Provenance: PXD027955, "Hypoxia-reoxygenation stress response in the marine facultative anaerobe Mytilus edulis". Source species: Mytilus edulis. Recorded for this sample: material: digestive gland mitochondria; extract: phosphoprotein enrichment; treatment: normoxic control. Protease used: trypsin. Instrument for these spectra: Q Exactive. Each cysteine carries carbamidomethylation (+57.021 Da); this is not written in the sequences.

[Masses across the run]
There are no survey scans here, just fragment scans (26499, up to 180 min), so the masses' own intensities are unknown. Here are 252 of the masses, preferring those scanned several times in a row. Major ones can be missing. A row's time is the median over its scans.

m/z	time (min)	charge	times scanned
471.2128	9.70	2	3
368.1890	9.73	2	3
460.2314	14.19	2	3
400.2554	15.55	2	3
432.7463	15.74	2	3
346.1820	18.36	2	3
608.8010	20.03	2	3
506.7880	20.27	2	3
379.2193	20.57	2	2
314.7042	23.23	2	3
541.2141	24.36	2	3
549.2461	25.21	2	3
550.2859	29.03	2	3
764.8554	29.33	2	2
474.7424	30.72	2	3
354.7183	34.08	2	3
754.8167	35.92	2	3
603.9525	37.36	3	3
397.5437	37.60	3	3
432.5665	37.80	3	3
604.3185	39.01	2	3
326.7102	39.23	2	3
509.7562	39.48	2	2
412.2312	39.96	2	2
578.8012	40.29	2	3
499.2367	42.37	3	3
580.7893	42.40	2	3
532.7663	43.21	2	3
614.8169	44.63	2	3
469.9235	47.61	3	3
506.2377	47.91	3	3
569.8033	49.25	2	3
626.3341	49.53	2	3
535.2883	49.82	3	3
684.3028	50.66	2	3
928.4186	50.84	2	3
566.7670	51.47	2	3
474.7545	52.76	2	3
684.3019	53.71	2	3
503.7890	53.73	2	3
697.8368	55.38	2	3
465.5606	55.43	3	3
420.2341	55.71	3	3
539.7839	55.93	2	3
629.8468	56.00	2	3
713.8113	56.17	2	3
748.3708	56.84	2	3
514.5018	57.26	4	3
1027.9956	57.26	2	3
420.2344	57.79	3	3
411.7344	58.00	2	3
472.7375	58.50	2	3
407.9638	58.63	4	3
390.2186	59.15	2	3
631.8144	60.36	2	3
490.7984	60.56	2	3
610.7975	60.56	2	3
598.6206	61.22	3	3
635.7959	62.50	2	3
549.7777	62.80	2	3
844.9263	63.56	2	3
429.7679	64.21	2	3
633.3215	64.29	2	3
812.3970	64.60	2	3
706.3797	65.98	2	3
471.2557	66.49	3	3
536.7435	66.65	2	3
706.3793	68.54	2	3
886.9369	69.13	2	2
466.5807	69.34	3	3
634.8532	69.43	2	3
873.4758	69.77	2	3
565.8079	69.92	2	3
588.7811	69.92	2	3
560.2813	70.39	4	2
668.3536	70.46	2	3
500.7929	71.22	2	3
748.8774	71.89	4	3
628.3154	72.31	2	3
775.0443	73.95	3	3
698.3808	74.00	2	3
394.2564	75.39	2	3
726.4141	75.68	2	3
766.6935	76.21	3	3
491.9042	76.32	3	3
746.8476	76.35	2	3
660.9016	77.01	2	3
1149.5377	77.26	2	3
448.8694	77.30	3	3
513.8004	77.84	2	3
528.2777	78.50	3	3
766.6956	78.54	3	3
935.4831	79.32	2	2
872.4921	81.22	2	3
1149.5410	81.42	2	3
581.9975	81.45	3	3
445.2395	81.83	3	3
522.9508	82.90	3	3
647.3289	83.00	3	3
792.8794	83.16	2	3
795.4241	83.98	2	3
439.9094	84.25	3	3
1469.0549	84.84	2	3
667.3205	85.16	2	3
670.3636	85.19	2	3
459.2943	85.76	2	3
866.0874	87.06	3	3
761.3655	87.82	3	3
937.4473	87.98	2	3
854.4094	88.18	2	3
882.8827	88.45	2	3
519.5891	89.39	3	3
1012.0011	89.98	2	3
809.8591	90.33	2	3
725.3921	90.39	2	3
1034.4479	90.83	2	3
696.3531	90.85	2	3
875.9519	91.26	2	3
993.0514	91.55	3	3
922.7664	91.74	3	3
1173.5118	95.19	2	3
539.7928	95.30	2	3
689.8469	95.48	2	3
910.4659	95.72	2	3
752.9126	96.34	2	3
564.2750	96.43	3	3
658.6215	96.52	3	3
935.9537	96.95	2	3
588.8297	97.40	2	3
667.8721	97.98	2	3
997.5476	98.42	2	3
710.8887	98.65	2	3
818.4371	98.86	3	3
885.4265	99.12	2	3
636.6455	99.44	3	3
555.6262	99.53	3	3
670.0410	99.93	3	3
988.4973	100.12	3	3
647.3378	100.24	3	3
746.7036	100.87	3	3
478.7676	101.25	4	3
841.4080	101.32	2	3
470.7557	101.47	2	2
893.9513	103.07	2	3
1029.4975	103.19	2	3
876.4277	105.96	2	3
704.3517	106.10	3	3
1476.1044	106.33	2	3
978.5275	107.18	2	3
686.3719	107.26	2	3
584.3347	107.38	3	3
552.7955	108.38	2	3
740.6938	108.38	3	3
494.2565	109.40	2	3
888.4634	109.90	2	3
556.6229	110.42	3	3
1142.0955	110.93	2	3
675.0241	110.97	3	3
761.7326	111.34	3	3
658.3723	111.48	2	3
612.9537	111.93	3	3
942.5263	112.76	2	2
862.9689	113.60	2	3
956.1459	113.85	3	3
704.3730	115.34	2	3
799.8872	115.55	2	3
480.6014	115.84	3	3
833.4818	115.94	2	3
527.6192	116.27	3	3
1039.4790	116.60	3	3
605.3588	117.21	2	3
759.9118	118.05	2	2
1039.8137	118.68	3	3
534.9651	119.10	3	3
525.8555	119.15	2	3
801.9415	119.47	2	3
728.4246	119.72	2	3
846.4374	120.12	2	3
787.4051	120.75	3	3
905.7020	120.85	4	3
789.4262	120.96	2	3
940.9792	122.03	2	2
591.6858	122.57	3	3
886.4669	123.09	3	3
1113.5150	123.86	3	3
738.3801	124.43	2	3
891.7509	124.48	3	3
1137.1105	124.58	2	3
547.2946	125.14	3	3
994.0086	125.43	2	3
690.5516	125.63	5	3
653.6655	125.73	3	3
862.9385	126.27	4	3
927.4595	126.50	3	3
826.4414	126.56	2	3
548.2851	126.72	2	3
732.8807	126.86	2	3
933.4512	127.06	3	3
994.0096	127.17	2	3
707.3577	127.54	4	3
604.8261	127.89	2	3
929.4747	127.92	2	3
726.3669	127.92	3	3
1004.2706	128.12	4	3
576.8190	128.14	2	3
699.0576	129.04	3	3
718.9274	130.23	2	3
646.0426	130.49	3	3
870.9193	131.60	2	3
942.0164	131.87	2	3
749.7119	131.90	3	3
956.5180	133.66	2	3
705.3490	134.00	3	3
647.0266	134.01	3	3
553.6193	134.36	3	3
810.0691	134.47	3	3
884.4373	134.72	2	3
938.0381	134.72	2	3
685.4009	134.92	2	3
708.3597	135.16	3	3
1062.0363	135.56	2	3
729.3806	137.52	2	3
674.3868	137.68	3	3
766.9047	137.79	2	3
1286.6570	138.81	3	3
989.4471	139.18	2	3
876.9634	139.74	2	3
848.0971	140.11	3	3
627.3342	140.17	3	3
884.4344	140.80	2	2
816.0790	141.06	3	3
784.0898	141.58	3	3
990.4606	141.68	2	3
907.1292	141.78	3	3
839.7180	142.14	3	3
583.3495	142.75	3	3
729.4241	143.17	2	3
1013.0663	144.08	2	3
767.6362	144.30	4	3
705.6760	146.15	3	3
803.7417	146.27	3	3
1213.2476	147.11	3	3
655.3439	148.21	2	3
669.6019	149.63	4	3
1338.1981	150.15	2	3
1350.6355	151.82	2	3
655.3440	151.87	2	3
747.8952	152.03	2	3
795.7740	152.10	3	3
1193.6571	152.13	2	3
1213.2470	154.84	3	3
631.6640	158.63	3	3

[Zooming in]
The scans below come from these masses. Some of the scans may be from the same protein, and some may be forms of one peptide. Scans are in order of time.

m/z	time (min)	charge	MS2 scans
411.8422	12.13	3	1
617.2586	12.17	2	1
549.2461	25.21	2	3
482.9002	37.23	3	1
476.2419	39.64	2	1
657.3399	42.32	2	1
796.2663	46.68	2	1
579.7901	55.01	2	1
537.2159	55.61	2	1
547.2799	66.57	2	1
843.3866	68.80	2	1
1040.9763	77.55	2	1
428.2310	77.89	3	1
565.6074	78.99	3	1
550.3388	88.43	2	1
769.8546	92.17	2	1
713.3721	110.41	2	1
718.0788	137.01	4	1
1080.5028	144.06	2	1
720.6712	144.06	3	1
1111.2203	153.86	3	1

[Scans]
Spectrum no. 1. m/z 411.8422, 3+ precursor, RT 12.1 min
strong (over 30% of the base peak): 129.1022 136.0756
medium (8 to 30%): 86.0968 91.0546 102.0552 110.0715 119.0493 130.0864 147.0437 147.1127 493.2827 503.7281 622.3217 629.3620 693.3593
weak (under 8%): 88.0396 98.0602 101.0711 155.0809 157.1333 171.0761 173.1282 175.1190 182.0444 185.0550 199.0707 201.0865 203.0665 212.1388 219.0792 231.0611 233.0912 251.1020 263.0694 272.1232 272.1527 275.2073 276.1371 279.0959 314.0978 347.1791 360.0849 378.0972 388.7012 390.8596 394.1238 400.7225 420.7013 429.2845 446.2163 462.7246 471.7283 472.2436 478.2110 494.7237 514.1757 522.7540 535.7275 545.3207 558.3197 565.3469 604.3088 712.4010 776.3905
Fragment assignments:
| m/z | ion |
|---|---|
| 88.0396 | imm. D |
| 102.0552 | imm. E |
| 129.1022 | y1-H2O+ |
| 130.0864 | y1-NH3+ |
| 136.0756 | imm. Y |
| 147.1127 | y1+ |
| 201.0865 | AE internal |
| 203.0665 | DD-CO internal |
| 219.0792 | M[Oxidation]A internal |
| 231.0611 | DD internal |
| 251.1020 | a2+ |
| 263.0694 | DM[Oxidation] internal |
| 272.1232 | AEA internal |
| 275.2073 | y2+ |
| 276.1371 | M[Oxidation]K internal |
| 279.0959 | b2+ |
| 347.1791 | y6++ |
| 378.0972 | DDM[Oxidation] internal |
| 388.7012 | y7-CH4SO++ |
| 394.1238 | b3+ |
| 420.7013 | y7++ |
| 429.2845 | y4-CH4SO+ |
| 446.2163 | y8-CH4SO++ |
| 478.2110 | y8++ |
| 493.2827 | y4+ |
| 503.7281 | y9-CH4SO++ |
| 535.7275 | y9++ |
| 558.3197 | y5-CH4SO+ |
| 604.3088 | y5-H2O+ |
| 622.3217 | y5+ |
| 629.3620 | y6-CH4SO+ |
| 693.3593 | y6+ |
| 776.3905 | y7-CH4SO+ |
Best hit: YDDM[Oxidation]AEAM[Oxidation]KK
Confidence: 99%
From: YWHAB_Q_Z (MEDL_691, A0A8S3PR18)

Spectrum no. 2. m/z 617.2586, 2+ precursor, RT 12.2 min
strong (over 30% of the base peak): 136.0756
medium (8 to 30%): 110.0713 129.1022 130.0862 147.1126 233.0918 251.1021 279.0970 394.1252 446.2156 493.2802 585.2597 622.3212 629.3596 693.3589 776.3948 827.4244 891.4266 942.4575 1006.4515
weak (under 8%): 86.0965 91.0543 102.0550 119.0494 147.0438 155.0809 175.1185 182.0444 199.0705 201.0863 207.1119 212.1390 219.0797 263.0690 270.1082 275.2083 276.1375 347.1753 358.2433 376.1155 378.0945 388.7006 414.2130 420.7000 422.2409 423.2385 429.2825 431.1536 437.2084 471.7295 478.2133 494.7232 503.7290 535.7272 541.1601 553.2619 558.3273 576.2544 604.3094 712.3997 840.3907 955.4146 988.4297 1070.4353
Same neutral mass as scan 1, at another charge and at about the same time. Recurring here: scan 1's y1+, y2+, y4+, y5+, y6+, y7++, y8++ and y9++.
Fragment assignments:
| m/z | ion |
|---|---|
| 102.0550 | imm. E |
| 129.1022 | y1-H2O+ |
| 130.0862 | y1-NH3+ |
| 136.0756 | imm. Y |
| 147.1126 | y1+ |
| 201.0863 | AE internal |
| 219.0797 | M[Oxidation]A internal |
| 251.1021 | a2+ |
| 263.0690 | DM[Oxidation] internal |
| 275.2083 | y2+ |
| 276.1375 | M[Oxidation]K internal |
| 279.0970 | b2+ |
| 347.1753 | AM[Oxidation]K internal |
| 358.2433 | y3-CH4SO+ |
| 376.1155 | b3-H2O+ |
| 378.0945 | DDM[Oxidation] internal |
| 388.7006 | y7-CH4SO++ |
| 394.1252 | b3+ |
| 420.7000 | y7++ |
| 422.2409 | y3+ |
| 429.2825 | y4-CH4SO+ |
| 446.2156 | y8-CH4SO++ |
| 478.2133 | y8++ |
| 493.2802 | y4+ |
| 503.7290 | y9-CH4SO++ |
| 535.7272 | y9++ |
| 541.1601 | b4+ |
| 558.3273 | y5-CH4SO+ |
| 585.2597 | p-CH4SO++ |
| 604.3094 | y5-H2O+ |
| 622.3212 | y5+ |
| 629.3596 | y6-CH4SO+ |
| 693.3589 | y6+ |
| 776.3948 | y7-CH4SO+ |
| 840.3907 | y7+ |
| 891.4266 | y8-CH4SO+ |
| 955.4146 | y8+ |
| 1006.4515 | y9-CH4SO+ |
| 1070.4353 | y9+ |
Best hit: YDDM[Oxidation]AEAM[Oxidation]KK
Confidence: 99%
From: YWHAB_Q_Z (MEDL_691, A0A8S3PR18)

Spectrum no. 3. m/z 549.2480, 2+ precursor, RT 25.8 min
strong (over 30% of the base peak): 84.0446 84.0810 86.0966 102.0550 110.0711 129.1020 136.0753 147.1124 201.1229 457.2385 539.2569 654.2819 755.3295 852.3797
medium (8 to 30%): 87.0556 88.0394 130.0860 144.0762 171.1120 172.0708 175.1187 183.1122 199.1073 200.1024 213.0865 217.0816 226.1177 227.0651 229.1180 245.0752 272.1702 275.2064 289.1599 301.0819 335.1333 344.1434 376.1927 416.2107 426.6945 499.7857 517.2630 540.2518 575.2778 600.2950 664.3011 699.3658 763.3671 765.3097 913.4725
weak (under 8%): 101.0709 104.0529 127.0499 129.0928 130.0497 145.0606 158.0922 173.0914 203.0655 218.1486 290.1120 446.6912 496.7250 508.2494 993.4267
Fragment assignments:
| m/z | ion |
|---|---|
| 84.0810 | imm. K-NH3 |
| 87.0556 | a1+ |
| 88.0394 | imm. D |
| 104.0529 | imm. M |
| 129.1020 | y1-H2O+ |
| 130.0860 | y1-NH3+ |
| 136.0753 | imm. Y |
| 144.0762 | a2+ |
| 147.1124 | y1+ |
| 172.0708 | b2+ |
| 335.1333 | b3+ |
| 416.2107 | y4+ |
| 517.2630 | y5+ |
| 540.2518 | p-H2O++ |
| 600.2950 | y6-CH4SO+ |
| 664.3011 | y6+ |
| 699.3658 | y7-CH4SO+ |
| 763.3671 | y7+ |
Best hit: NGYVM[Oxidation]TGPDK
Confidence: 99%
From: Uncharacterized protein (MEDL_69058, A0A8S3VLH6)

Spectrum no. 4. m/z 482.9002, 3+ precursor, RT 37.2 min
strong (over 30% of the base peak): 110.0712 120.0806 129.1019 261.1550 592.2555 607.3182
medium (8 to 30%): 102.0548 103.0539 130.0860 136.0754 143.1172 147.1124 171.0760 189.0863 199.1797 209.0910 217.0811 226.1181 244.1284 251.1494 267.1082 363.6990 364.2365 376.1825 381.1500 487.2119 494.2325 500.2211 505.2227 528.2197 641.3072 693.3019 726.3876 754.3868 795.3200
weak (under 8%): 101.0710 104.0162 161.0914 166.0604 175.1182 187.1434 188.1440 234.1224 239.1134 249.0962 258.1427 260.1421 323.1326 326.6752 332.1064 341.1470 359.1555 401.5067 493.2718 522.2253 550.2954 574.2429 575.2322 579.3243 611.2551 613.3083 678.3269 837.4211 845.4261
Fragment assignments:
| m/z | ion |
|---|---|
| 102.0548 | imm. E |
| 110.0712 | imm. H |
| 120.0806 | imm. F |
| 129.1019 | y1-H2O+ |
| 130.0860 | y1-NH3+ |
| 147.1124 | y1+ |
| 161.0914 | TS-CO internal |
| 171.0760 | TS-H2O internal |
| 189.0863 | TS internal |
| 199.1797 | a2+ |
| 217.0811 | SE internal |
| 239.1134 | HE-CO internal |
| 244.1284 | y2-NH3+ |
| 249.0962 | HE-H2O internal |
| 251.1494 | IH internal |
| 261.1550 | y2+ |
| 267.1082 | HE internal |
| 332.1064 | SED internal |
| 359.1555 | y3-NH3+ |
| 364.2365 | b3+ |
| 376.1825 | y3+ |
| 381.1500 | HEGG internal |
| 487.2119 | y4-H2O+ |
| 493.2718 | b4+ |
| 505.2227 | y4+ |
| 550.2954 | b5+ |
| 574.2429 | y5-H2O+ |
| 575.2322 | y5-NH3+ |
| 579.3243 | a6+ |
| 592.2555 | y5+ |
| 607.3182 | b6+ |
| 693.3019 | y6+ |
| 726.3876 | a7+ |
| 754.3868 | b7+ |
| 837.4211 | b8-H2O+ |
Best hit: IIHEGGFTSEDNK
Confidence: 98%
From: GNAO (MEDL_18185, A0A8S3RAD4)

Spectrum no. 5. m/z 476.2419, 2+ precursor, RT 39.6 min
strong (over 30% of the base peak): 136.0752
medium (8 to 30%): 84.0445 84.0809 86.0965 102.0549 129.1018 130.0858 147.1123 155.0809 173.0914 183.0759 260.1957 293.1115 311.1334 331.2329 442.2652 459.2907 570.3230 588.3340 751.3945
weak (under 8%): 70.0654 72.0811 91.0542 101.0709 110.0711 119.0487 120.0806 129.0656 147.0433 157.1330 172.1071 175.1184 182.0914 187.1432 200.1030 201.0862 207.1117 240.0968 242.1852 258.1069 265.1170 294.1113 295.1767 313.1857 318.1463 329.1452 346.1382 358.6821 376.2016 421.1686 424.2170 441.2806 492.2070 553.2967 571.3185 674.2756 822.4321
Fragment assignments:
| m/z | ion |
|---|---|
| 84.0445 | imm. E-H2O |
| 84.0809 | imm. K-NH3 |
| 86.0965 | imm. L/I |
| 101.0709 | imm. Q |
| 102.0549 | a1+ |
| 129.1018 | y1-H2O+ |
| 130.0858 | y1-NH3+ |
| 136.0752 | imm. Y |
| 147.1123 | y1+ |
| 172.1071 | QA-CO internal |
| 173.0914 | a2+ |
| 183.0759 | b2-H2O+ |
| 200.1030 | QA internal |
| 201.0862 | b2+ |
| 240.0968 | EQ-H2O internal |
| 242.1852 | y2-H2O+ |
| 258.1069 | EQ internal |
| 260.1957 | y2+ |
| 265.1170 | YE-CO internal |
| 293.1115 | YE internal |
| 311.1334 | EQA-H2O internal |
| 313.1857 | QAL internal |
| 329.1452 | EQA internal |
| 331.2329 | y3+ |
| 346.1382 | b3-H2O+ |
| 376.2016 | y6++ |
| 421.1686 | YEQ internal |
| 441.2806 | y4-H2O+ |
| 442.2652 | y4-NH3+ |
| 459.2907 | y4+ |
| 492.2070 | AYEQ internal |
| 570.3230 | y5-H2O+ |
| 588.3340 | y5+ |
| 674.2756 | b6-H2O+ |
| 751.3945 | y6+ |
| 822.4321 | y7+ |
Best hit: EAYEQALK
Confidence: 99%
From: YWHAB_Q_Z (MEDL_691, A0A8S3PR18)

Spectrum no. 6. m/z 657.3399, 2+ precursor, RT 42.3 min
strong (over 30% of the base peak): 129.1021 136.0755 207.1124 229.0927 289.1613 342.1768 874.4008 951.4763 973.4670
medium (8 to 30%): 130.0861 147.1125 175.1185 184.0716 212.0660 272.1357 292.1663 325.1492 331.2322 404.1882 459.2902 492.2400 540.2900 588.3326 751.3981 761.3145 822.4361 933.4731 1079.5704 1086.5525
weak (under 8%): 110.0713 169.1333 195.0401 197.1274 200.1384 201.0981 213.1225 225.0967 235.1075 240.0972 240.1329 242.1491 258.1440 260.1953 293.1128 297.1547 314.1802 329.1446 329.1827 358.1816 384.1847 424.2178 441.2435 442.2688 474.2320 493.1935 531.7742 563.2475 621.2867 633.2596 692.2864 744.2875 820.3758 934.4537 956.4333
Compared with scan 5, this peptide measures about 362.20 Da heavier. Recurring here: that scan's y1+, y2+, y3+, y4+, y5+, y6+ and y7+.
Fragment assignments:
| m/z | ion |
|---|---|
| 129.1021 | y1-H2O+ |
| 130.0861 | y1-NH3+ |
| 136.0755 | imm. Y |
| 147.1125 | y1+ |
| 207.1124 | a2+ |
| 235.1075 | b2+ |
| 260.1953 | y2+ |
| 329.1446 | EQA internal |
| 329.1827 | KEA internal |
| 331.2322 | y3+ |
| 442.2688 | y4-NH3+ |
| 459.2902 | y4+ |
| 474.2320 | b4-H2O+ |
| 492.2400 | b4+ |
| 493.1935 | EAYE internal |
| 531.7742 | y9-NH3++ |
| 540.2900 | y9++ |
| 588.3326 | y5+ |
| 751.3981 | y6+ |
| 822.4361 | y7+ |
| 933.4731 | y8-H2O+ |
| 934.4537 | y8-NH3+ |
| 951.4763 | y8+ |
| 1079.5704 | y9+ |
Best hit: AYKEAYEQALK
Confidence: 99%
From: YWHAB_Q_Z (MEDL_691, A0A8S3PR18)

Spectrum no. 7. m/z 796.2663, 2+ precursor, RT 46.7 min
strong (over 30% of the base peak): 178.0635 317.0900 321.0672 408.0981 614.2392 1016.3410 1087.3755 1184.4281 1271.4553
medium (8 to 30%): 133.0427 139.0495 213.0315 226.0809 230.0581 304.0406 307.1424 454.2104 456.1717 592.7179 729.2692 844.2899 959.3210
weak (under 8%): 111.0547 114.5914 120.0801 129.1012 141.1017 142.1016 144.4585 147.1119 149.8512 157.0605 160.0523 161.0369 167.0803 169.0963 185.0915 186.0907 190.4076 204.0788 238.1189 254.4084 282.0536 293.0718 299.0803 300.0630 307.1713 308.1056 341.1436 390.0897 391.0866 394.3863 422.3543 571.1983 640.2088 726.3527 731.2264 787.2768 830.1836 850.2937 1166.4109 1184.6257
Fragment assignments:
| m/z | ion |
|---|---|
| 120.0801 | imm. F |
| 129.1012 | y1-H2O+ |
| 133.0427 | a1+ |
| 141.1017 | PA-CO internal |
| 147.1119 | y1+ |
| 167.0803 | SP-H2O internal |
| 169.0963 | PA internal |
| 185.0915 | SP internal |
| 293.0718 | a2+ |
| 307.1424 | y2+ |
| 308.1056 | CF internal |
| 321.0672 | b2+ |
| 341.1436 | PAGD internal |
| 390.0897 | b3-H2O+ |
| 391.0866 | DDC internal |
| 408.0981 | b3+ |
| 454.2104 | y3+ |
| 456.1717 | PAGDD internal |
| 571.1983 | PAGDDD internal |
| 592.7179 | y10++ |
| 614.2392 | y4+ |
| 729.2692 | y5+ |
| 844.2899 | y6+ |
| 959.3210 | y7+ |
| 1016.3410 | y8+ |
| 1087.3755 | y9+ |
| 1166.4109 | y10-H2O+ |
| 1184.4281 | y10+ |
| 1271.4553 | y11+ |
Best hit: CCSPAGDDDCFCK
Confidence: 99%
From: Uncharacterized protein (MEDL_69058, A0A8S3VLH6)

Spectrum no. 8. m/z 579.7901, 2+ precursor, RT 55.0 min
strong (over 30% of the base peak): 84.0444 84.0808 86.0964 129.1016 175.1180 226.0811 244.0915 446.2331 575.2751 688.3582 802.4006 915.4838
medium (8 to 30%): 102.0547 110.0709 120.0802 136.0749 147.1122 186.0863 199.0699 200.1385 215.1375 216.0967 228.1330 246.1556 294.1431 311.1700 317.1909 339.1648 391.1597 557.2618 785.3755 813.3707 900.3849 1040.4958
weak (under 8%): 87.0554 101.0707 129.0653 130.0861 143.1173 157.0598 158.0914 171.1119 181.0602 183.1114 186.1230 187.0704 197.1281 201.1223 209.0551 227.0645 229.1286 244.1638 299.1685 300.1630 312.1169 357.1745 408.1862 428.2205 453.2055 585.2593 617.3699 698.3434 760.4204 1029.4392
Fragment assignments:
| m/z | ion |
|---|---|
| 84.0444 | imm. E-H2O |
| 86.0964 | imm. L/I |
| 87.0554 | imm. N |
| 102.0547 | a1+ |
| 158.0914 | y1-NH3+ |
| 175.1180 | y1+ |
| 200.1385 | NI-CO internal |
| 216.0967 | a2+ |
| 226.0811 | b2-H2O+ |
| 227.0645 | b2-NH3+ |
| 228.1330 | NI internal |
| 229.1286 | y2-NH3+ |
| 244.0915 | b2+ |
| 246.1556 | y2+ |
| 300.1630 | y3-NH3+ |
| 317.1909 | y3+ |
| 339.1648 | b3-H2O+ |
| 357.1745 | b3+ |
| 428.2205 | y4-H2O+ |
| 446.2331 | y4+ |
| 453.2055 | b4-H2O+ |
| 557.2618 | y5-H2O+ |
| 575.2751 | y5+ |
| 688.3582 | y6+ |
| 785.3755 | y7-NH3+ |
| 802.4006 | y7+ |
| 915.4838 | y8+ |
Best hit: ENINIEEAAR
Confidence: 99%
From: Ras-related protein Rab (MEDL_65765, A0A8S3VDL1)

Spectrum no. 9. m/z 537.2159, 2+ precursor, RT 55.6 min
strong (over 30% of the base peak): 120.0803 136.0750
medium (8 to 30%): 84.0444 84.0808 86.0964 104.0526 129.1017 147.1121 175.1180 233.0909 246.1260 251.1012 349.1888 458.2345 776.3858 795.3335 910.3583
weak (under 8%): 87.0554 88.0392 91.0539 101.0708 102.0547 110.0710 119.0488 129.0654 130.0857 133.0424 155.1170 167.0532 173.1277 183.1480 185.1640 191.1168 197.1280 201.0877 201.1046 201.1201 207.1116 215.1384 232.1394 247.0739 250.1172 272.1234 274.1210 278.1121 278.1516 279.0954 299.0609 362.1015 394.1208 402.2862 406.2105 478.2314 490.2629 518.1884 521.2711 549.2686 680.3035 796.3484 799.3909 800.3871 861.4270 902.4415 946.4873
Relative to scan 2, the neutral mass is about 160.09 Da lighter. Shared peaks include that scan's b2+, b3+ and y1+. Moved by the same mass: that scan's y7+ to 680.3035 (y6+ here), y8+ to 795.3335 (y7+ here), y9+ to 910.3583 (y8+ here).
Fragment assignments:
| m/z | ion |
|---|---|
| 84.0444 | imm. E-H2O |
| 84.0808 | imm. K-NH3 |
| 88.0392 | imm. D |
| 102.0547 | imm. E |
| 104.0526 | imm. M |
| 129.1017 | y1-H2O+ |
| 130.0857 | y1-NH3+ |
| 136.0750 | imm. Y |
| 147.1121 | y1+ |
| 251.1012 | a2+ |
| 272.1234 | AEA internal |
| 278.1516 | y2+ |
| 279.0954 | b2+ |
| 349.1888 | y3+ |
| 362.1015 | DDM internal |
| 394.1208 | b3+ |
| 478.2314 | y4+ |
| 549.2686 | y5+ |
| 680.3035 | y6+ |
| 795.3335 | y7+ |
| 910.3583 | y8+ |
Best hit: YDDMAEAMK
Confidence: 99%
From: YWHAB_Q_Z (MEDL_691, A0A8S3PR18)

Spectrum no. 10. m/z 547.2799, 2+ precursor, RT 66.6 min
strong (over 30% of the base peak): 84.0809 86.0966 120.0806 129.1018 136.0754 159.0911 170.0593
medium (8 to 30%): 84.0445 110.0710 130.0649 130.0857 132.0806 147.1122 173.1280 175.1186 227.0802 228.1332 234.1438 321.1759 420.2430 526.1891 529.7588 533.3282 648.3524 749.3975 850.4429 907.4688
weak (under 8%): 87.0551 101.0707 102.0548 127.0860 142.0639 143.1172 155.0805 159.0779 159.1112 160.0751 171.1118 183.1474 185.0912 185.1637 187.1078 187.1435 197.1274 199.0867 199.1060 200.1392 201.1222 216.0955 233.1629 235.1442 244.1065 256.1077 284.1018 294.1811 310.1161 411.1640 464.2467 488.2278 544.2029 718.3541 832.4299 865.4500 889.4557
Fragment assignments:
| m/z | ion |
|---|---|
| 84.0809 | imm. K-NH3 |
| 86.0966 | imm. L/I |
| 129.1018 | y1-H2O+ |
| 130.0857 | y1-NH3+ |
| 147.1122 | y1+ |
| 159.0911 | imm. W |
| 159.1112 | VS-CO internal |
| 187.1078 | VS internal |
| 234.1438 | y2+ |
| 244.1065 | b2+ |
| 321.1759 | y3+ |
| 420.2430 | y4+ |
| 533.3282 | y5+ |
| 648.3524 | y6+ |
| 749.3975 | y7+ |
| 832.4299 | y8-H2O+ |
| 850.4429 | y8+ |
| 889.4557 | y9-H2O+ |
| 907.4688 | y9+ |
Best hit: WGTTDIVSSK
Confidence: 99%
From: Anoctamin (MEDL_22418, A0A8S3RFU4)

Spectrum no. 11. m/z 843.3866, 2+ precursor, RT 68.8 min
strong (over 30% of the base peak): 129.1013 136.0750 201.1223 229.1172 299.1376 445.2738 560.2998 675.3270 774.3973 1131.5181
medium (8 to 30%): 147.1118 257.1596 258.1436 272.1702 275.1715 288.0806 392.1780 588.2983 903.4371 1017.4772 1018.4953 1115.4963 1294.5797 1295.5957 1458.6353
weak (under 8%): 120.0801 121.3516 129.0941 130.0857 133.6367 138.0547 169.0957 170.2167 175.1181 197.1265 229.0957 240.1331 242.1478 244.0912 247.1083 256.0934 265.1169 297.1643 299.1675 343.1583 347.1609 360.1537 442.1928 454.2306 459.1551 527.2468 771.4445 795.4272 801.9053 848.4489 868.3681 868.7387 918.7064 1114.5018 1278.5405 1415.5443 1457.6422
Fragment assignments:
| m/z | ion |
|---|---|
| 129.1013 | y1-H2O+ |
| 130.0857 | y1-NH3+ |
| 136.0750 | imm. Y |
| 147.1118 | y1+ |
| 201.1223 | a2+ |
| 229.1172 | b2+ |
| 242.1478 | LQ internal |
| 244.0912 | NE internal |
| 257.1596 | y2-H2O+ |
| 258.1436 | y2-NH3+ |
| 275.1715 | y2+ |
| 288.0806 | DDG internal |
| 299.1675 | GLQ internal |
| 343.1583 | NEV internal |
| 392.1780 | b3+ |
| 445.2738 | y4+ |
| 560.2998 | y5+ |
| 675.3270 | y6+ |
| 774.3973 | y7+ |
| 903.4371 | y8+ |
| 1017.4772 | y9+ |
| 1114.5018 | y10-NH3+ |
| 1115.4963 | y10-NH3+ 13C |
| 1131.5181 | y10+ |
| 1294.5797 | y11+ |
| 1457.6422 | y12+ |
| 1458.6353 | y12+ 13C |
Best hit: VEYYNNEVDDGLQK
Confidence: 99%
From: Anoctamin (MEDL_22418, A0A8S3RFU4)

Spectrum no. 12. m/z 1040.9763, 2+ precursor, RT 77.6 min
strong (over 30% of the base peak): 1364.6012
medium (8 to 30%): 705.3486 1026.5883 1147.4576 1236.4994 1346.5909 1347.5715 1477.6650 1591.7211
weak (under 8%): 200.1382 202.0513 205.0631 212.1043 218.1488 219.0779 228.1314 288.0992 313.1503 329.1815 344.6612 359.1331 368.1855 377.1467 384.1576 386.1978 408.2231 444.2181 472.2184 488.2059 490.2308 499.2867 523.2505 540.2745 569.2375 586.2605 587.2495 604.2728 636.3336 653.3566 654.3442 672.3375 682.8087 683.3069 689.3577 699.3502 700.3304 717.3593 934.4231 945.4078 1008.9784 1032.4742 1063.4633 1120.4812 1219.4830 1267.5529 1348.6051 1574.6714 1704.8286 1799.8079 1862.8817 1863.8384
Fragment assignments:
| m/z | ion |
|---|---|
| 200.1382 | y2-H2O+ |
| 205.0631 | M[Oxidation]G internal |
| 218.1488 | y2+ |
| 219.0779 | b2+ |
| 228.1314 | LN internal |
| 313.1503 | b4-CH4SO+ |
| 329.1815 | TLN internal |
| 359.1331 | b4-H2O+ |
| 377.1467 | b4+ |
| 472.2184 | b5-H2O+ |
| 488.2059 | DRES internal |
| 490.2308 | b5+ |
| 540.2745 | b6-CH4SO+ |
| 586.2605 | b6-H2O+ |
| 587.2495 | b6-NH3+ |
| 604.2728 | b6+ |
| 653.3566 | b7-CH4SO+ |
| 682.8087 | y12++ |
| 683.3069 | y12++ 13C |
| 689.3577 | a7+ |
| 699.3502 | b7-H2O+ |
| 700.3304 | b7-NH3+ |
| 705.3486 | y6+ |
| 717.3593 | b7+ |
| 934.4231 | y8+ |
| 1008.9784 | p-CH4SO++ |
| 1032.4742 | p-NH3++ |
| 1063.4633 | y9+ |
| 1120.4812 | y10+ |
| 1267.5529 | y11+ |
| 1346.5909 | y12-H2O+ |
| 1347.5715 | y12-NH3+ |
| 1364.6012 | y12+ |
| 1477.6650 | y13+ |
| 1591.7211 | y14+ |
| 1704.8286 | y15+ |
| 1799.8079 | b17-CH4SO+ |
| 1862.8817 | y17+ |
| 1863.8384 | b17+ |
Best hit: AM[Oxidation]GTLNIPFGENDRESDAK
Confidence: 90%
From: GNAO (MEDL_18185, A0A8S3RAD4)

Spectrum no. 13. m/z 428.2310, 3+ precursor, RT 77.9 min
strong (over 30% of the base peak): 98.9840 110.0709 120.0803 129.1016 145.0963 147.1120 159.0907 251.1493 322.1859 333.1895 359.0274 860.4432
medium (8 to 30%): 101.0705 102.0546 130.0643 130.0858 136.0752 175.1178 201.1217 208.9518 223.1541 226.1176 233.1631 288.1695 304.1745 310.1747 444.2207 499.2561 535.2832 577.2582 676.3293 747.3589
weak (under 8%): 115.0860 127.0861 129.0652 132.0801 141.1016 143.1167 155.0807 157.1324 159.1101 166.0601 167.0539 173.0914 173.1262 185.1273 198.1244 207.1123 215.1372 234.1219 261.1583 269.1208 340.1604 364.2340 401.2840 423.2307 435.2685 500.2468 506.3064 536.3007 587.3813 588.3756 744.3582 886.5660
Fragment assignments:
| m/z | ion |
|---|---|
| 102.0546 | imm. E |
| 110.0709 | imm. H |
| 129.1016 | y1-H2O+ |
| 130.0858 | y1-NH3+ |
| 145.0963 | a2+ |
| 147.1120 | y1+ |
| 155.0807 | b2-H2O+ |
| 157.1324 | AL-CO internal |
| 159.0907 | imm. W |
| 173.0914 | b2+ |
| 185.1273 | AL internal |
| 223.1541 | LH-CO internal |
| 251.1493 | LH internal |
| 304.1745 | b6++ |
| 322.1859 | ALH internal |
| 333.1895 | y2+ |
| 364.2340 | LHL internal |
| 423.2307 | b4+ |
| 435.2685 | ALHL internal |
| 444.2207 | y3-H2O+ |
| 499.2561 | y8++ |
| 577.2582 | y4+ |
| 676.3293 | y5+ |
| 747.3589 | y6+ |
| 860.4432 | y7+ |
Best hit: TALHLAVDEWK
Confidence: 99%
From: Uncharacterized protein (MEDL_69058, A0A8S3VLH6)

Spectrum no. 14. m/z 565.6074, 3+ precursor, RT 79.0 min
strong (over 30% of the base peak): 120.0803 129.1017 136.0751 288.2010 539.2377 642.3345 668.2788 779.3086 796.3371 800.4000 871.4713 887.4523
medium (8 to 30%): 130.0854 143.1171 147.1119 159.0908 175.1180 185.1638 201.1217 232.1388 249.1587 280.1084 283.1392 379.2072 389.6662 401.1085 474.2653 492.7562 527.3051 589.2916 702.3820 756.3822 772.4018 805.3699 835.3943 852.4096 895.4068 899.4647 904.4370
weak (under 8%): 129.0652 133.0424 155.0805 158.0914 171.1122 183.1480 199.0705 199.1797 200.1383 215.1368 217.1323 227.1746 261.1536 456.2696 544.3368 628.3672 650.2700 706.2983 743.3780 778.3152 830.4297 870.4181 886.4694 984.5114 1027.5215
Fragment assignments:
| m/z | ion |
|---|---|
| 120.0803 | imm. F |
| 133.0424 | imm. C(cam) |
| 158.0914 | y1-NH3+ |
| 159.0908 | imm. W |
| 175.1180 | y1+ |
| 232.1388 | y2+ |
| 379.2072 | y3+ |
| 389.6662 | y6-H2O++ |
| 456.2696 | b3+ |
| 527.3051 | b4+ |
| 539.2377 | y4+ |
| 642.3345 | b5+ |
| 650.2700 | y5-H2O+ |
| 668.2788 | y5+ |
| 743.3780 | b6+ |
| 772.4018 | a7+ |
| 779.3086 | y6-NH3+ |
| 796.3371 | y6+ |
| 800.4000 | b7+ |
| 871.4713 | a8+ |
| 895.4068 | y7+ |
| 899.4647 | b8+ |
| 1027.5215 | b9+ |
Best hit: RLWADTGVQECFGR
Confidence: 99%
From: GNAO (MEDL_18185, A0A8S3RAD4)

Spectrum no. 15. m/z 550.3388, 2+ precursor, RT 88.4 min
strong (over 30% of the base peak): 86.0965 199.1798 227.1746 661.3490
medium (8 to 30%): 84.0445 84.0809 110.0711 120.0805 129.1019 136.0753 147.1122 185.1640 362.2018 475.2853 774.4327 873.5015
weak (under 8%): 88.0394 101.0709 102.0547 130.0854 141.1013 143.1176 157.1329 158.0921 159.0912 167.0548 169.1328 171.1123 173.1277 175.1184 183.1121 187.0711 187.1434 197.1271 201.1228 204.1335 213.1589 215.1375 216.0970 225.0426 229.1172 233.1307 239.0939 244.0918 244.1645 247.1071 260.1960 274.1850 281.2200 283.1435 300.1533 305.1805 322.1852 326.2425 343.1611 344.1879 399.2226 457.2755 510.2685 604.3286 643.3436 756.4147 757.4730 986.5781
Fragment assignments:
| m/z | ion |
|---|---|
| 84.0445 | imm. E-H2O |
| 84.0809 | imm. K-NH3 |
| 86.0965 | imm. L/I |
| 102.0547 | imm. E |
| 129.1019 | y1-H2O+ |
| 130.0854 | y1-NH3+ |
| 143.1176 | IG-CO internal |
| 147.1122 | y1+ |
| 171.1123 | IG internal |
| 185.1640 | LV-CO internal |
| 187.0711 | GE internal |
| 199.1798 | a2+ |
| 204.1335 | y2+ |
| 213.1589 | LV internal |
| 216.0970 | GTG internal |
| 227.1746 | b2+ |
| 300.1533 | IGE internal |
| 305.1805 | y3+ |
| 326.2425 | b3+ |
| 344.1879 | y4-H2O+ |
| 362.2018 | y4+ |
| 399.2226 | VIGE internal |
| 457.2755 | y5-H2O+ |
| 475.2853 | y5+ |
| 604.3286 | y6+ |
| 643.3436 | y7-H2O+ |
| 661.3490 | y7+ |
| 756.4147 | y8-H2O+ |
| 774.4327 | y8+ |
| 873.5015 | y9+ |
| 986.5781 | y10+ |
Best hit: ILVIGELGTGK
Confidence: 99%
From: Ras-related protein Rab (MEDL_65765, A0A8S3VDL1)

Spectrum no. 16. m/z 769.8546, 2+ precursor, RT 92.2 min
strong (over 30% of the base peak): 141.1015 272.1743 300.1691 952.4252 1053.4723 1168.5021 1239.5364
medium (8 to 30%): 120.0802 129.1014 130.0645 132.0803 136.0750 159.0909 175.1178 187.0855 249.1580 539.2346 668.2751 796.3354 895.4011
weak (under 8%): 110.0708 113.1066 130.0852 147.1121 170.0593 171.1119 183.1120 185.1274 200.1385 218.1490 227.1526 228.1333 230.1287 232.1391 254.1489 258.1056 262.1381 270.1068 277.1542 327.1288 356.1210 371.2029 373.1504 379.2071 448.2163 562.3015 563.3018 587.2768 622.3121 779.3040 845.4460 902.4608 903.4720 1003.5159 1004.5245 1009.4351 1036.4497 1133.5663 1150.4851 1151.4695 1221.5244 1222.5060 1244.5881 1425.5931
Compared with scan 14, the neutral mass is about 156.11 Da lighter. The peaks in common include scan 14's y1+, y2+, y3+, y4+, y5+, y6+ and y7+. Moved by the same mass: that scan's b3+ to 300.1691 (b2+ here), b4+ to 371.2029 (b3+ here), b6+ to 587.2768 (b5+ here).
Fragment assignments:
| m/z | ion |
|---|---|
| 120.0802 | imm. F |
| 159.0909 | imm. W |
| 175.1178 | y1+ |
| 200.1385 | VQ-CO internal |
| 228.1333 | VQ internal |
| 232.1391 | y2+ |
| 258.1056 | QE internal |
| 272.1743 | a2+ |
| 300.1691 | b2+ |
| 371.2029 | b3+ |
| 373.1504 | WAD internal |
| 379.2071 | y3+ |
| 539.2346 | y4+ |
| 587.2768 | b5+ |
| 668.2751 | y5+ |
| 779.3040 | y6-NH3+ |
| 796.3354 | y6+ |
| 895.4011 | y7+ |
| 952.4252 | y8+ |
| 1036.4497 | y9-NH3+ |
| 1053.4723 | y9+ |
| 1150.4851 | y10-H2O+ |
| 1151.4695 | y10-NH3+ |
| 1168.5021 | y10+ |
| 1221.5244 | y11-H2O+ |
| 1222.5060 | y11-NH3+ |
| 1239.5364 | y11+ |
| 1425.5931 | y12+ |
Best hit: LWADTGVQECFGR
Confidence: 99%
From: GNAO (MEDL_18185, A0A8S3RAD4)

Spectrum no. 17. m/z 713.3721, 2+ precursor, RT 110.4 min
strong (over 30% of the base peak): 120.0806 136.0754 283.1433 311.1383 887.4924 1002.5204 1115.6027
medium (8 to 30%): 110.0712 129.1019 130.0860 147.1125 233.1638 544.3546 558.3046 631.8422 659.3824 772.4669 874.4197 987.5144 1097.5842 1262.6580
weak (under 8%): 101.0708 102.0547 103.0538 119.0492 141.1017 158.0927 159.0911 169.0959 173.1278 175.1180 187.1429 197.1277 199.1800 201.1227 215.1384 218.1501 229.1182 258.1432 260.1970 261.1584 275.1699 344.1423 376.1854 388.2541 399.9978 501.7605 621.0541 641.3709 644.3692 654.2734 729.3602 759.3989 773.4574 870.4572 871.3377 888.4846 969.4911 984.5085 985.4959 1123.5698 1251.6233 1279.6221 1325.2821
Fragment assignments:
| m/z | ion |
|---|---|
| 120.0806 | imm. F |
| 129.1019 | y1-H2O+ |
| 130.0860 | y1-NH3+ |
| 136.0754 | imm. Y |
| 147.1125 | y1+ |
| 201.1227 | y2-NH3+ |
| 218.1501 | y2+ |
| 229.1182 | LD internal |
| 233.1638 | FL-CO internal |
| 258.1432 | y3-NH3+ |
| 261.1584 | FL internal |
| 275.1699 | y3+ |
| 283.1433 | a2+ |
| 311.1383 | b2+ |
| 344.1423 | LDD internal |
| 376.1854 | FLD internal |
| 388.2541 | y4+ |
| 501.7605 | y9++ |
| 544.3546 | y5+ |
| 558.3046 | y10++ |
| 631.8422 | y11++ |
| 641.3709 | y6-H2O+ |
| 654.2734 | b5+ |
| 659.3824 | y6+ |
| 772.4669 | y7+ |
| 870.4572 | y8-NH3+ |
| 887.4924 | y8+ |
| 984.5085 | y9-H2O+ |
| 985.4959 | y9-NH3+ |
| 1002.5204 | y9+ |
| 1097.5842 | y10-H2O+ |
| 1115.6027 | y10+ |
| 1262.6580 | y11+ |
| 1279.6221 | b11+ |
Best hit: YFLDDLDRLGAK
Confidence: 99%
From: GNAO (MEDL_18185, A0A8S3RAD4)

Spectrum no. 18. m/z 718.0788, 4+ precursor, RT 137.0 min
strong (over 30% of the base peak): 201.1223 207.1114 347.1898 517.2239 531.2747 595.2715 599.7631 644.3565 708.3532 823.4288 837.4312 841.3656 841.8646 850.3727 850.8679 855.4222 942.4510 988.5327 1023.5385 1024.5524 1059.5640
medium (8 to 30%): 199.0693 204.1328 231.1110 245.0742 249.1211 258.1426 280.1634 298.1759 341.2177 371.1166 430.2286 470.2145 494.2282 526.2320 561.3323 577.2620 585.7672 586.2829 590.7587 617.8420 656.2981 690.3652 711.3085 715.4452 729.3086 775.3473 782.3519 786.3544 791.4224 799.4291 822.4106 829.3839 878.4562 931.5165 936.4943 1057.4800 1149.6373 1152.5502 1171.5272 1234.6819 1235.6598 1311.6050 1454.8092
Fragment assignments:
| m/z | ion |
|---|---|
| 201.1223 | SI internal |
| 245.0742 | ED internal |
| 249.1211 | a2+ |
| 258.1426 | y2-H2O+ |
| 347.1898 | y3+ |
| 430.2286 | y4-CH4SO+ |
| 470.2145 | AHNF internal |
| 494.2282 | y4+ |
| 517.2239 | b9-H2O++ |
| 526.2320 | b9++ |
| 531.2747 | y5-CH4SO+ |
| 577.2620 | y5-H2O+ |
| 590.7587 | b10-H2O++ |
| 595.2715 | y5+ |
| 599.7631 | b10++ |
| 644.3565 | y6-CH4SO+ |
| 656.2981 | b11++ |
| 708.3532 | y6+ |
| 711.3085 | b6-H2O+ |
| 729.3086 | b6+ |
| 782.3519 | b7-H2O+ |
| 791.4224 | y7-CH4SO+ |
| 841.3656 | b15-H2O++ |
| 850.3727 | b15++ |
| 850.8679 | b15++ 13C |
| 855.4222 | y7+ |
| 878.4562 | y8-CH4SO+ |
| 942.4510 | y8+ |
| 1057.4800 | y9+ |
| 1152.5502 | y10-H2O+ |
| 1311.6050 | b11+ |
Best hit: EFSIHDAHNFLGSEDLDSFLTM[Oxidation]AEK
Confidence: 99%
From: Anoctamin (MEDL_22418, A0A8S3RFU4)

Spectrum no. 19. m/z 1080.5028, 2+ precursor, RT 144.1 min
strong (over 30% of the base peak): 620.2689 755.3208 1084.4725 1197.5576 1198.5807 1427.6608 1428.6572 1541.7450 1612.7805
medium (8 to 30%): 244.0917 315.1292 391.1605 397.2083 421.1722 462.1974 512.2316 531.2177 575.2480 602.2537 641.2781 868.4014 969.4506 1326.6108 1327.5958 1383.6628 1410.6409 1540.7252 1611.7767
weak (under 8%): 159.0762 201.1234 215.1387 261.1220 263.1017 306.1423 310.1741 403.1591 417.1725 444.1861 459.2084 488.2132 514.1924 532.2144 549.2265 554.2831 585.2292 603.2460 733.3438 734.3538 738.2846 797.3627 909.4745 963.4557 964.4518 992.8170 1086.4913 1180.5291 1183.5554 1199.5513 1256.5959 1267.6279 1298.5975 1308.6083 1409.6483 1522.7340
Fragment assignments:
| m/z | ion |
|---|---|
| 159.0762 | b2+ |
| 215.1387 | IT internal |
| 244.0917 | DQ internal |
| 263.1017 | FD internal |
| 306.1423 | b3+ |
| 310.1741 | y2+ |
| 315.1292 | DQA internal |
| 391.1605 | FDQ internal |
| 397.2083 | y3+ |
| 403.1591 | b4-H2O+ |
| 421.1722 | b4+ |
| 459.2084 | TELD internal |
| 462.1974 | AFDQ internal |
| 512.2316 | y4+ |
| 531.2177 | b5-H2O+ |
| 532.2144 | b5-NH3+ |
| 549.2265 | b5+ |
| 602.2537 | b6-H2O+ |
| 603.2460 | b6-NH3+ |
| 620.2689 | b6+ |
| 641.2781 | y5+ |
| 733.3438 | b7+ |
| 738.2846 | y6-NH3+ |
| 755.3208 | y6+ |
| 868.4014 | y7+ |
| 963.4557 | b9+ |
| 964.4518 | b9+ 13C |
| 969.4506 | y8+ |
| 1084.4725 | y9+ |
| 1180.5291 | y10-NH3+ |
| 1197.5576 | y10+ |
| 1308.6083 | y11-H2O+ |
| 1326.6108 | y11+ |
| 1409.6483 | y12-H2O+ |
| 1410.6409 | y12-NH3+ |
| 1427.6608 | y12+ |
| 1428.6572 | y12+ 13C |
| 1522.7340 | y13-H2O+ |
| 1540.7252 | y13+ |
| 1611.7767 | y14+ |
| 1612.7805 | y14+ 13C |
Best hit: SAFDQAITELDTLNEDSYK
Confidence: 99%
From: YWHAB_Q_Z (MEDL_691, A0A8S3PR18)

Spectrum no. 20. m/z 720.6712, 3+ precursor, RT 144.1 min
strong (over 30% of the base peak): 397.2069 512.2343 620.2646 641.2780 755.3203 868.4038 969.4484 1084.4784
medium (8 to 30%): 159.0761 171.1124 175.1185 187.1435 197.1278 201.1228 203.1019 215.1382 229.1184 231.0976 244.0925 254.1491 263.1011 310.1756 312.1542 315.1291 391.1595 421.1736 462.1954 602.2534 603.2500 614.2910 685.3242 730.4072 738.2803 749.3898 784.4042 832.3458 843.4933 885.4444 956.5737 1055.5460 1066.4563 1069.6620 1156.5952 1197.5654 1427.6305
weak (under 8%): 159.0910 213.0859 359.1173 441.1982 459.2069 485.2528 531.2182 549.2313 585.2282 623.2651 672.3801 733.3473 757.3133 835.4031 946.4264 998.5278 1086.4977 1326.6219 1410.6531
The same neutral mass as scan 19, at another charge and at about the same time. Shared peaks include that scan's y5+, y6+, y7+, y8+, y9+, y10+, y11+ and y12+.
Fragment assignments:
| m/z | ion |
|---|---|
| 159.0761 | b2+ |
| 187.1435 | IT-CO internal |
| 197.1278 | IT-H2O internal |
| 201.1228 | LD-CO internal |
| 203.1019 | TE-CO internal |
| 213.0859 | TE-H2O internal |
| 215.1382 | IT internal |
| 229.1184 | LD internal |
| 231.0976 | TE internal |
| 244.0925 | DQ internal |
| 263.1011 | FD internal |
| 310.1756 | y2+ |
| 315.1291 | DQA internal |
| 359.1173 | NED internal |
| 391.1595 | FDQ internal |
| 397.2069 | y3+ |
| 421.1736 | b4+ |
| 459.2069 | TELD internal |
| 462.1954 | AFDQ internal |
| 512.2343 | y4+ |
| 531.2182 | b5-H2O+ |
| 549.2313 | b5+ |
| 602.2534 | b6-H2O+ |
| 603.2500 | b6-NH3+ |
| 620.2646 | b6+ |
| 623.2651 | y5-H2O+ |
| 641.2780 | y5+ |
| 733.3473 | b7+ |
| 755.3203 | y6+ |
| 868.4038 | y7+ |
| 946.4264 | b9-NH3+ |
| 969.4484 | y8+ |
| 1066.4563 | y9-H2O+ |
| 1084.4784 | y9+ |
| 1197.5654 | y10+ |
| 1326.6219 | y11+ |
| 1427.6305 | y12+ |
Best hit: SAFDQAITELDTLNEDSYK
Confidence: 99%
From: YWHAB_Q_Z (MEDL_691, A0A8S3PR18)

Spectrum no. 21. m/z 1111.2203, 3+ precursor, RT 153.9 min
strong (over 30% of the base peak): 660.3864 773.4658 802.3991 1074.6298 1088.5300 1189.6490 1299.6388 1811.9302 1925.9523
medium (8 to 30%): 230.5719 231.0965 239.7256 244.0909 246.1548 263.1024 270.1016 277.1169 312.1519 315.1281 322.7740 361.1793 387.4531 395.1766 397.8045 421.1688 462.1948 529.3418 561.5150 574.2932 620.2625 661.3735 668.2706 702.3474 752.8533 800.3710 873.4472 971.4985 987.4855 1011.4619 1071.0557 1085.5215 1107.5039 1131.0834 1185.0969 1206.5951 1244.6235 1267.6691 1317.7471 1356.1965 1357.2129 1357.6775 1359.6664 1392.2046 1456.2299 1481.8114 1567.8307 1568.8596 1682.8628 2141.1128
Fragment assignments:
| m/z | ion |
|---|---|
| 315.1281 | DQA internal |
| 421.1688 | b4+ |
| 462.1948 | AFDQ internal |
| 529.3418 | y4+ |
| 620.2625 | b6+ |
| 660.3864 | y5+ |
| 773.4658 | y6+ |
| 1074.6298 | y9+ |
| 1189.6490 | y10+ |
| 1299.6388 | y22++ |
| 1317.7471 | y11+ |
| 1356.1965 | y23++ |
| 1567.8307 | y13+ |
| 1682.8628 | y14+ |
| 1811.9302 | y15+ |
| 1925.9523 | y16+ |
Best hit: SAFDQAITELDTLNEDSYKDSTLIMQLLR as its M+1 isotope
Confidence: 90%
From: YWHAB_Q_Z (MEDL_691, A0A8S3PR18)

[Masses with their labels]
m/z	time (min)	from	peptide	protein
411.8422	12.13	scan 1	YDDM[Oxidation]AEAM[Oxidation]KK	YWHAB_Q_Z (A0A8S3PR18)
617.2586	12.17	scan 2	YDDM[Oxidation]AEAM[Oxidation]KK	YWHAB_Q_Z (A0A8S3PR18)
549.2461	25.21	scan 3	NGYVM[Oxidation]TGPDK	Uncharacterized protein (A0A8S3VLH6)
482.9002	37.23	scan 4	IIHEGGFTSEDNK	GNAO (A0A8S3RAD4)
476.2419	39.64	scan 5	EAYEQALK	YWHAB_Q_Z (A0A8S3PR18)
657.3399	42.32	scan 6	AYKEAYEQALK	YWHAB_Q_Z (A0A8S3PR18)
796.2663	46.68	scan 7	CCSPAGDDDCFCK	Uncharacterized protein (A0A8S3VLH6)
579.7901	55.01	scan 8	ENINIEEAAR	Ras-related protein Rab (A0A8S3VDL1)
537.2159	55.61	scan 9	YDDMAEAMK	YWHAB_Q_Z (A0A8S3PR18)
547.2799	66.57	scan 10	WGTTDIVSSK	Anoctamin (A0A8S3RFU4)
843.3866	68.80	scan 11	VEYYNNEVDDGLQK	Anoctamin (A0A8S3RFU4)
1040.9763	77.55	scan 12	AM[Oxidation]GTLNIPFGENDRESDAK	GNAO (A0A8S3RAD4)
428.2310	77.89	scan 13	TALHLAVDEWK	Uncharacterized protein (A0A8S3VLH6)
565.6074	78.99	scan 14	RLWADTGVQECFGR	GNAO (A0A8S3RAD4)
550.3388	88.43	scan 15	ILVIGELGTGK	Ras-related protein Rab (A0A8S3VDL1)
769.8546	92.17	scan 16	LWADTGVQECFGR	GNAO (A0A8S3RAD4)
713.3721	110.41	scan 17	YFLDDLDRLGAK	GNAO (A0A8S3RAD4)
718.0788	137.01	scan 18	EFSIHDAHNFLGSEDLDSFLTM[Oxidation]AEK	Anoctamin (A0A8S3RFU4)
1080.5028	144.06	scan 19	SAFDQAITELDTLNEDSYK	YWHAB_Q_Z (A0A8S3PR18)
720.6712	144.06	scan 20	SAFDQAITELDTLNEDSYK	YWHAB_Q_Z (A0A8S3PR18)
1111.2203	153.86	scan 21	SAFDQAITELDTLNEDSYKDSTLIMQLLR as its M+1 isotope	YWHAB_Q_Z (A0A8S3PR18)

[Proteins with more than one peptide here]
- Scans 1, 2, 5, 6, 9, 19, 20 and 21: 6 peptides of YWHAB_Q_Z (MEDL_691, A0A8S3PR18). These scans cover residues 26-35, 163-173 and 209-237 of its 260 residues.
- Scans 3, 7 and 13: 3 peptides of Uncharacterized protein (MEDL_69058, A0A8S3VLH6). These scans cover residues 142-164 and 722-732 of its 800 residues.
- Scans 4, 12, 14, 16 and 17: 5 peptides of GNAO (MEDL_18185, A0A8S3RAD4). These scans cover residues 55-67, 87-105, 130-143 and 155-166 of its 354 residues.
- Scans 8 and 15: 2 peptides of Ras-related protein Rab (MEDL_65765, A0A8S3VDL1). These scans cover residues 14-24 and 164-173 of its 214 residues.
- Scans 10, 11 and 18: 3 peptides of Anoctamin (MEDL_22418, A0A8S3RFU4). These scans cover residues 98-122, 272-281 and 477-490 of its 676 residues.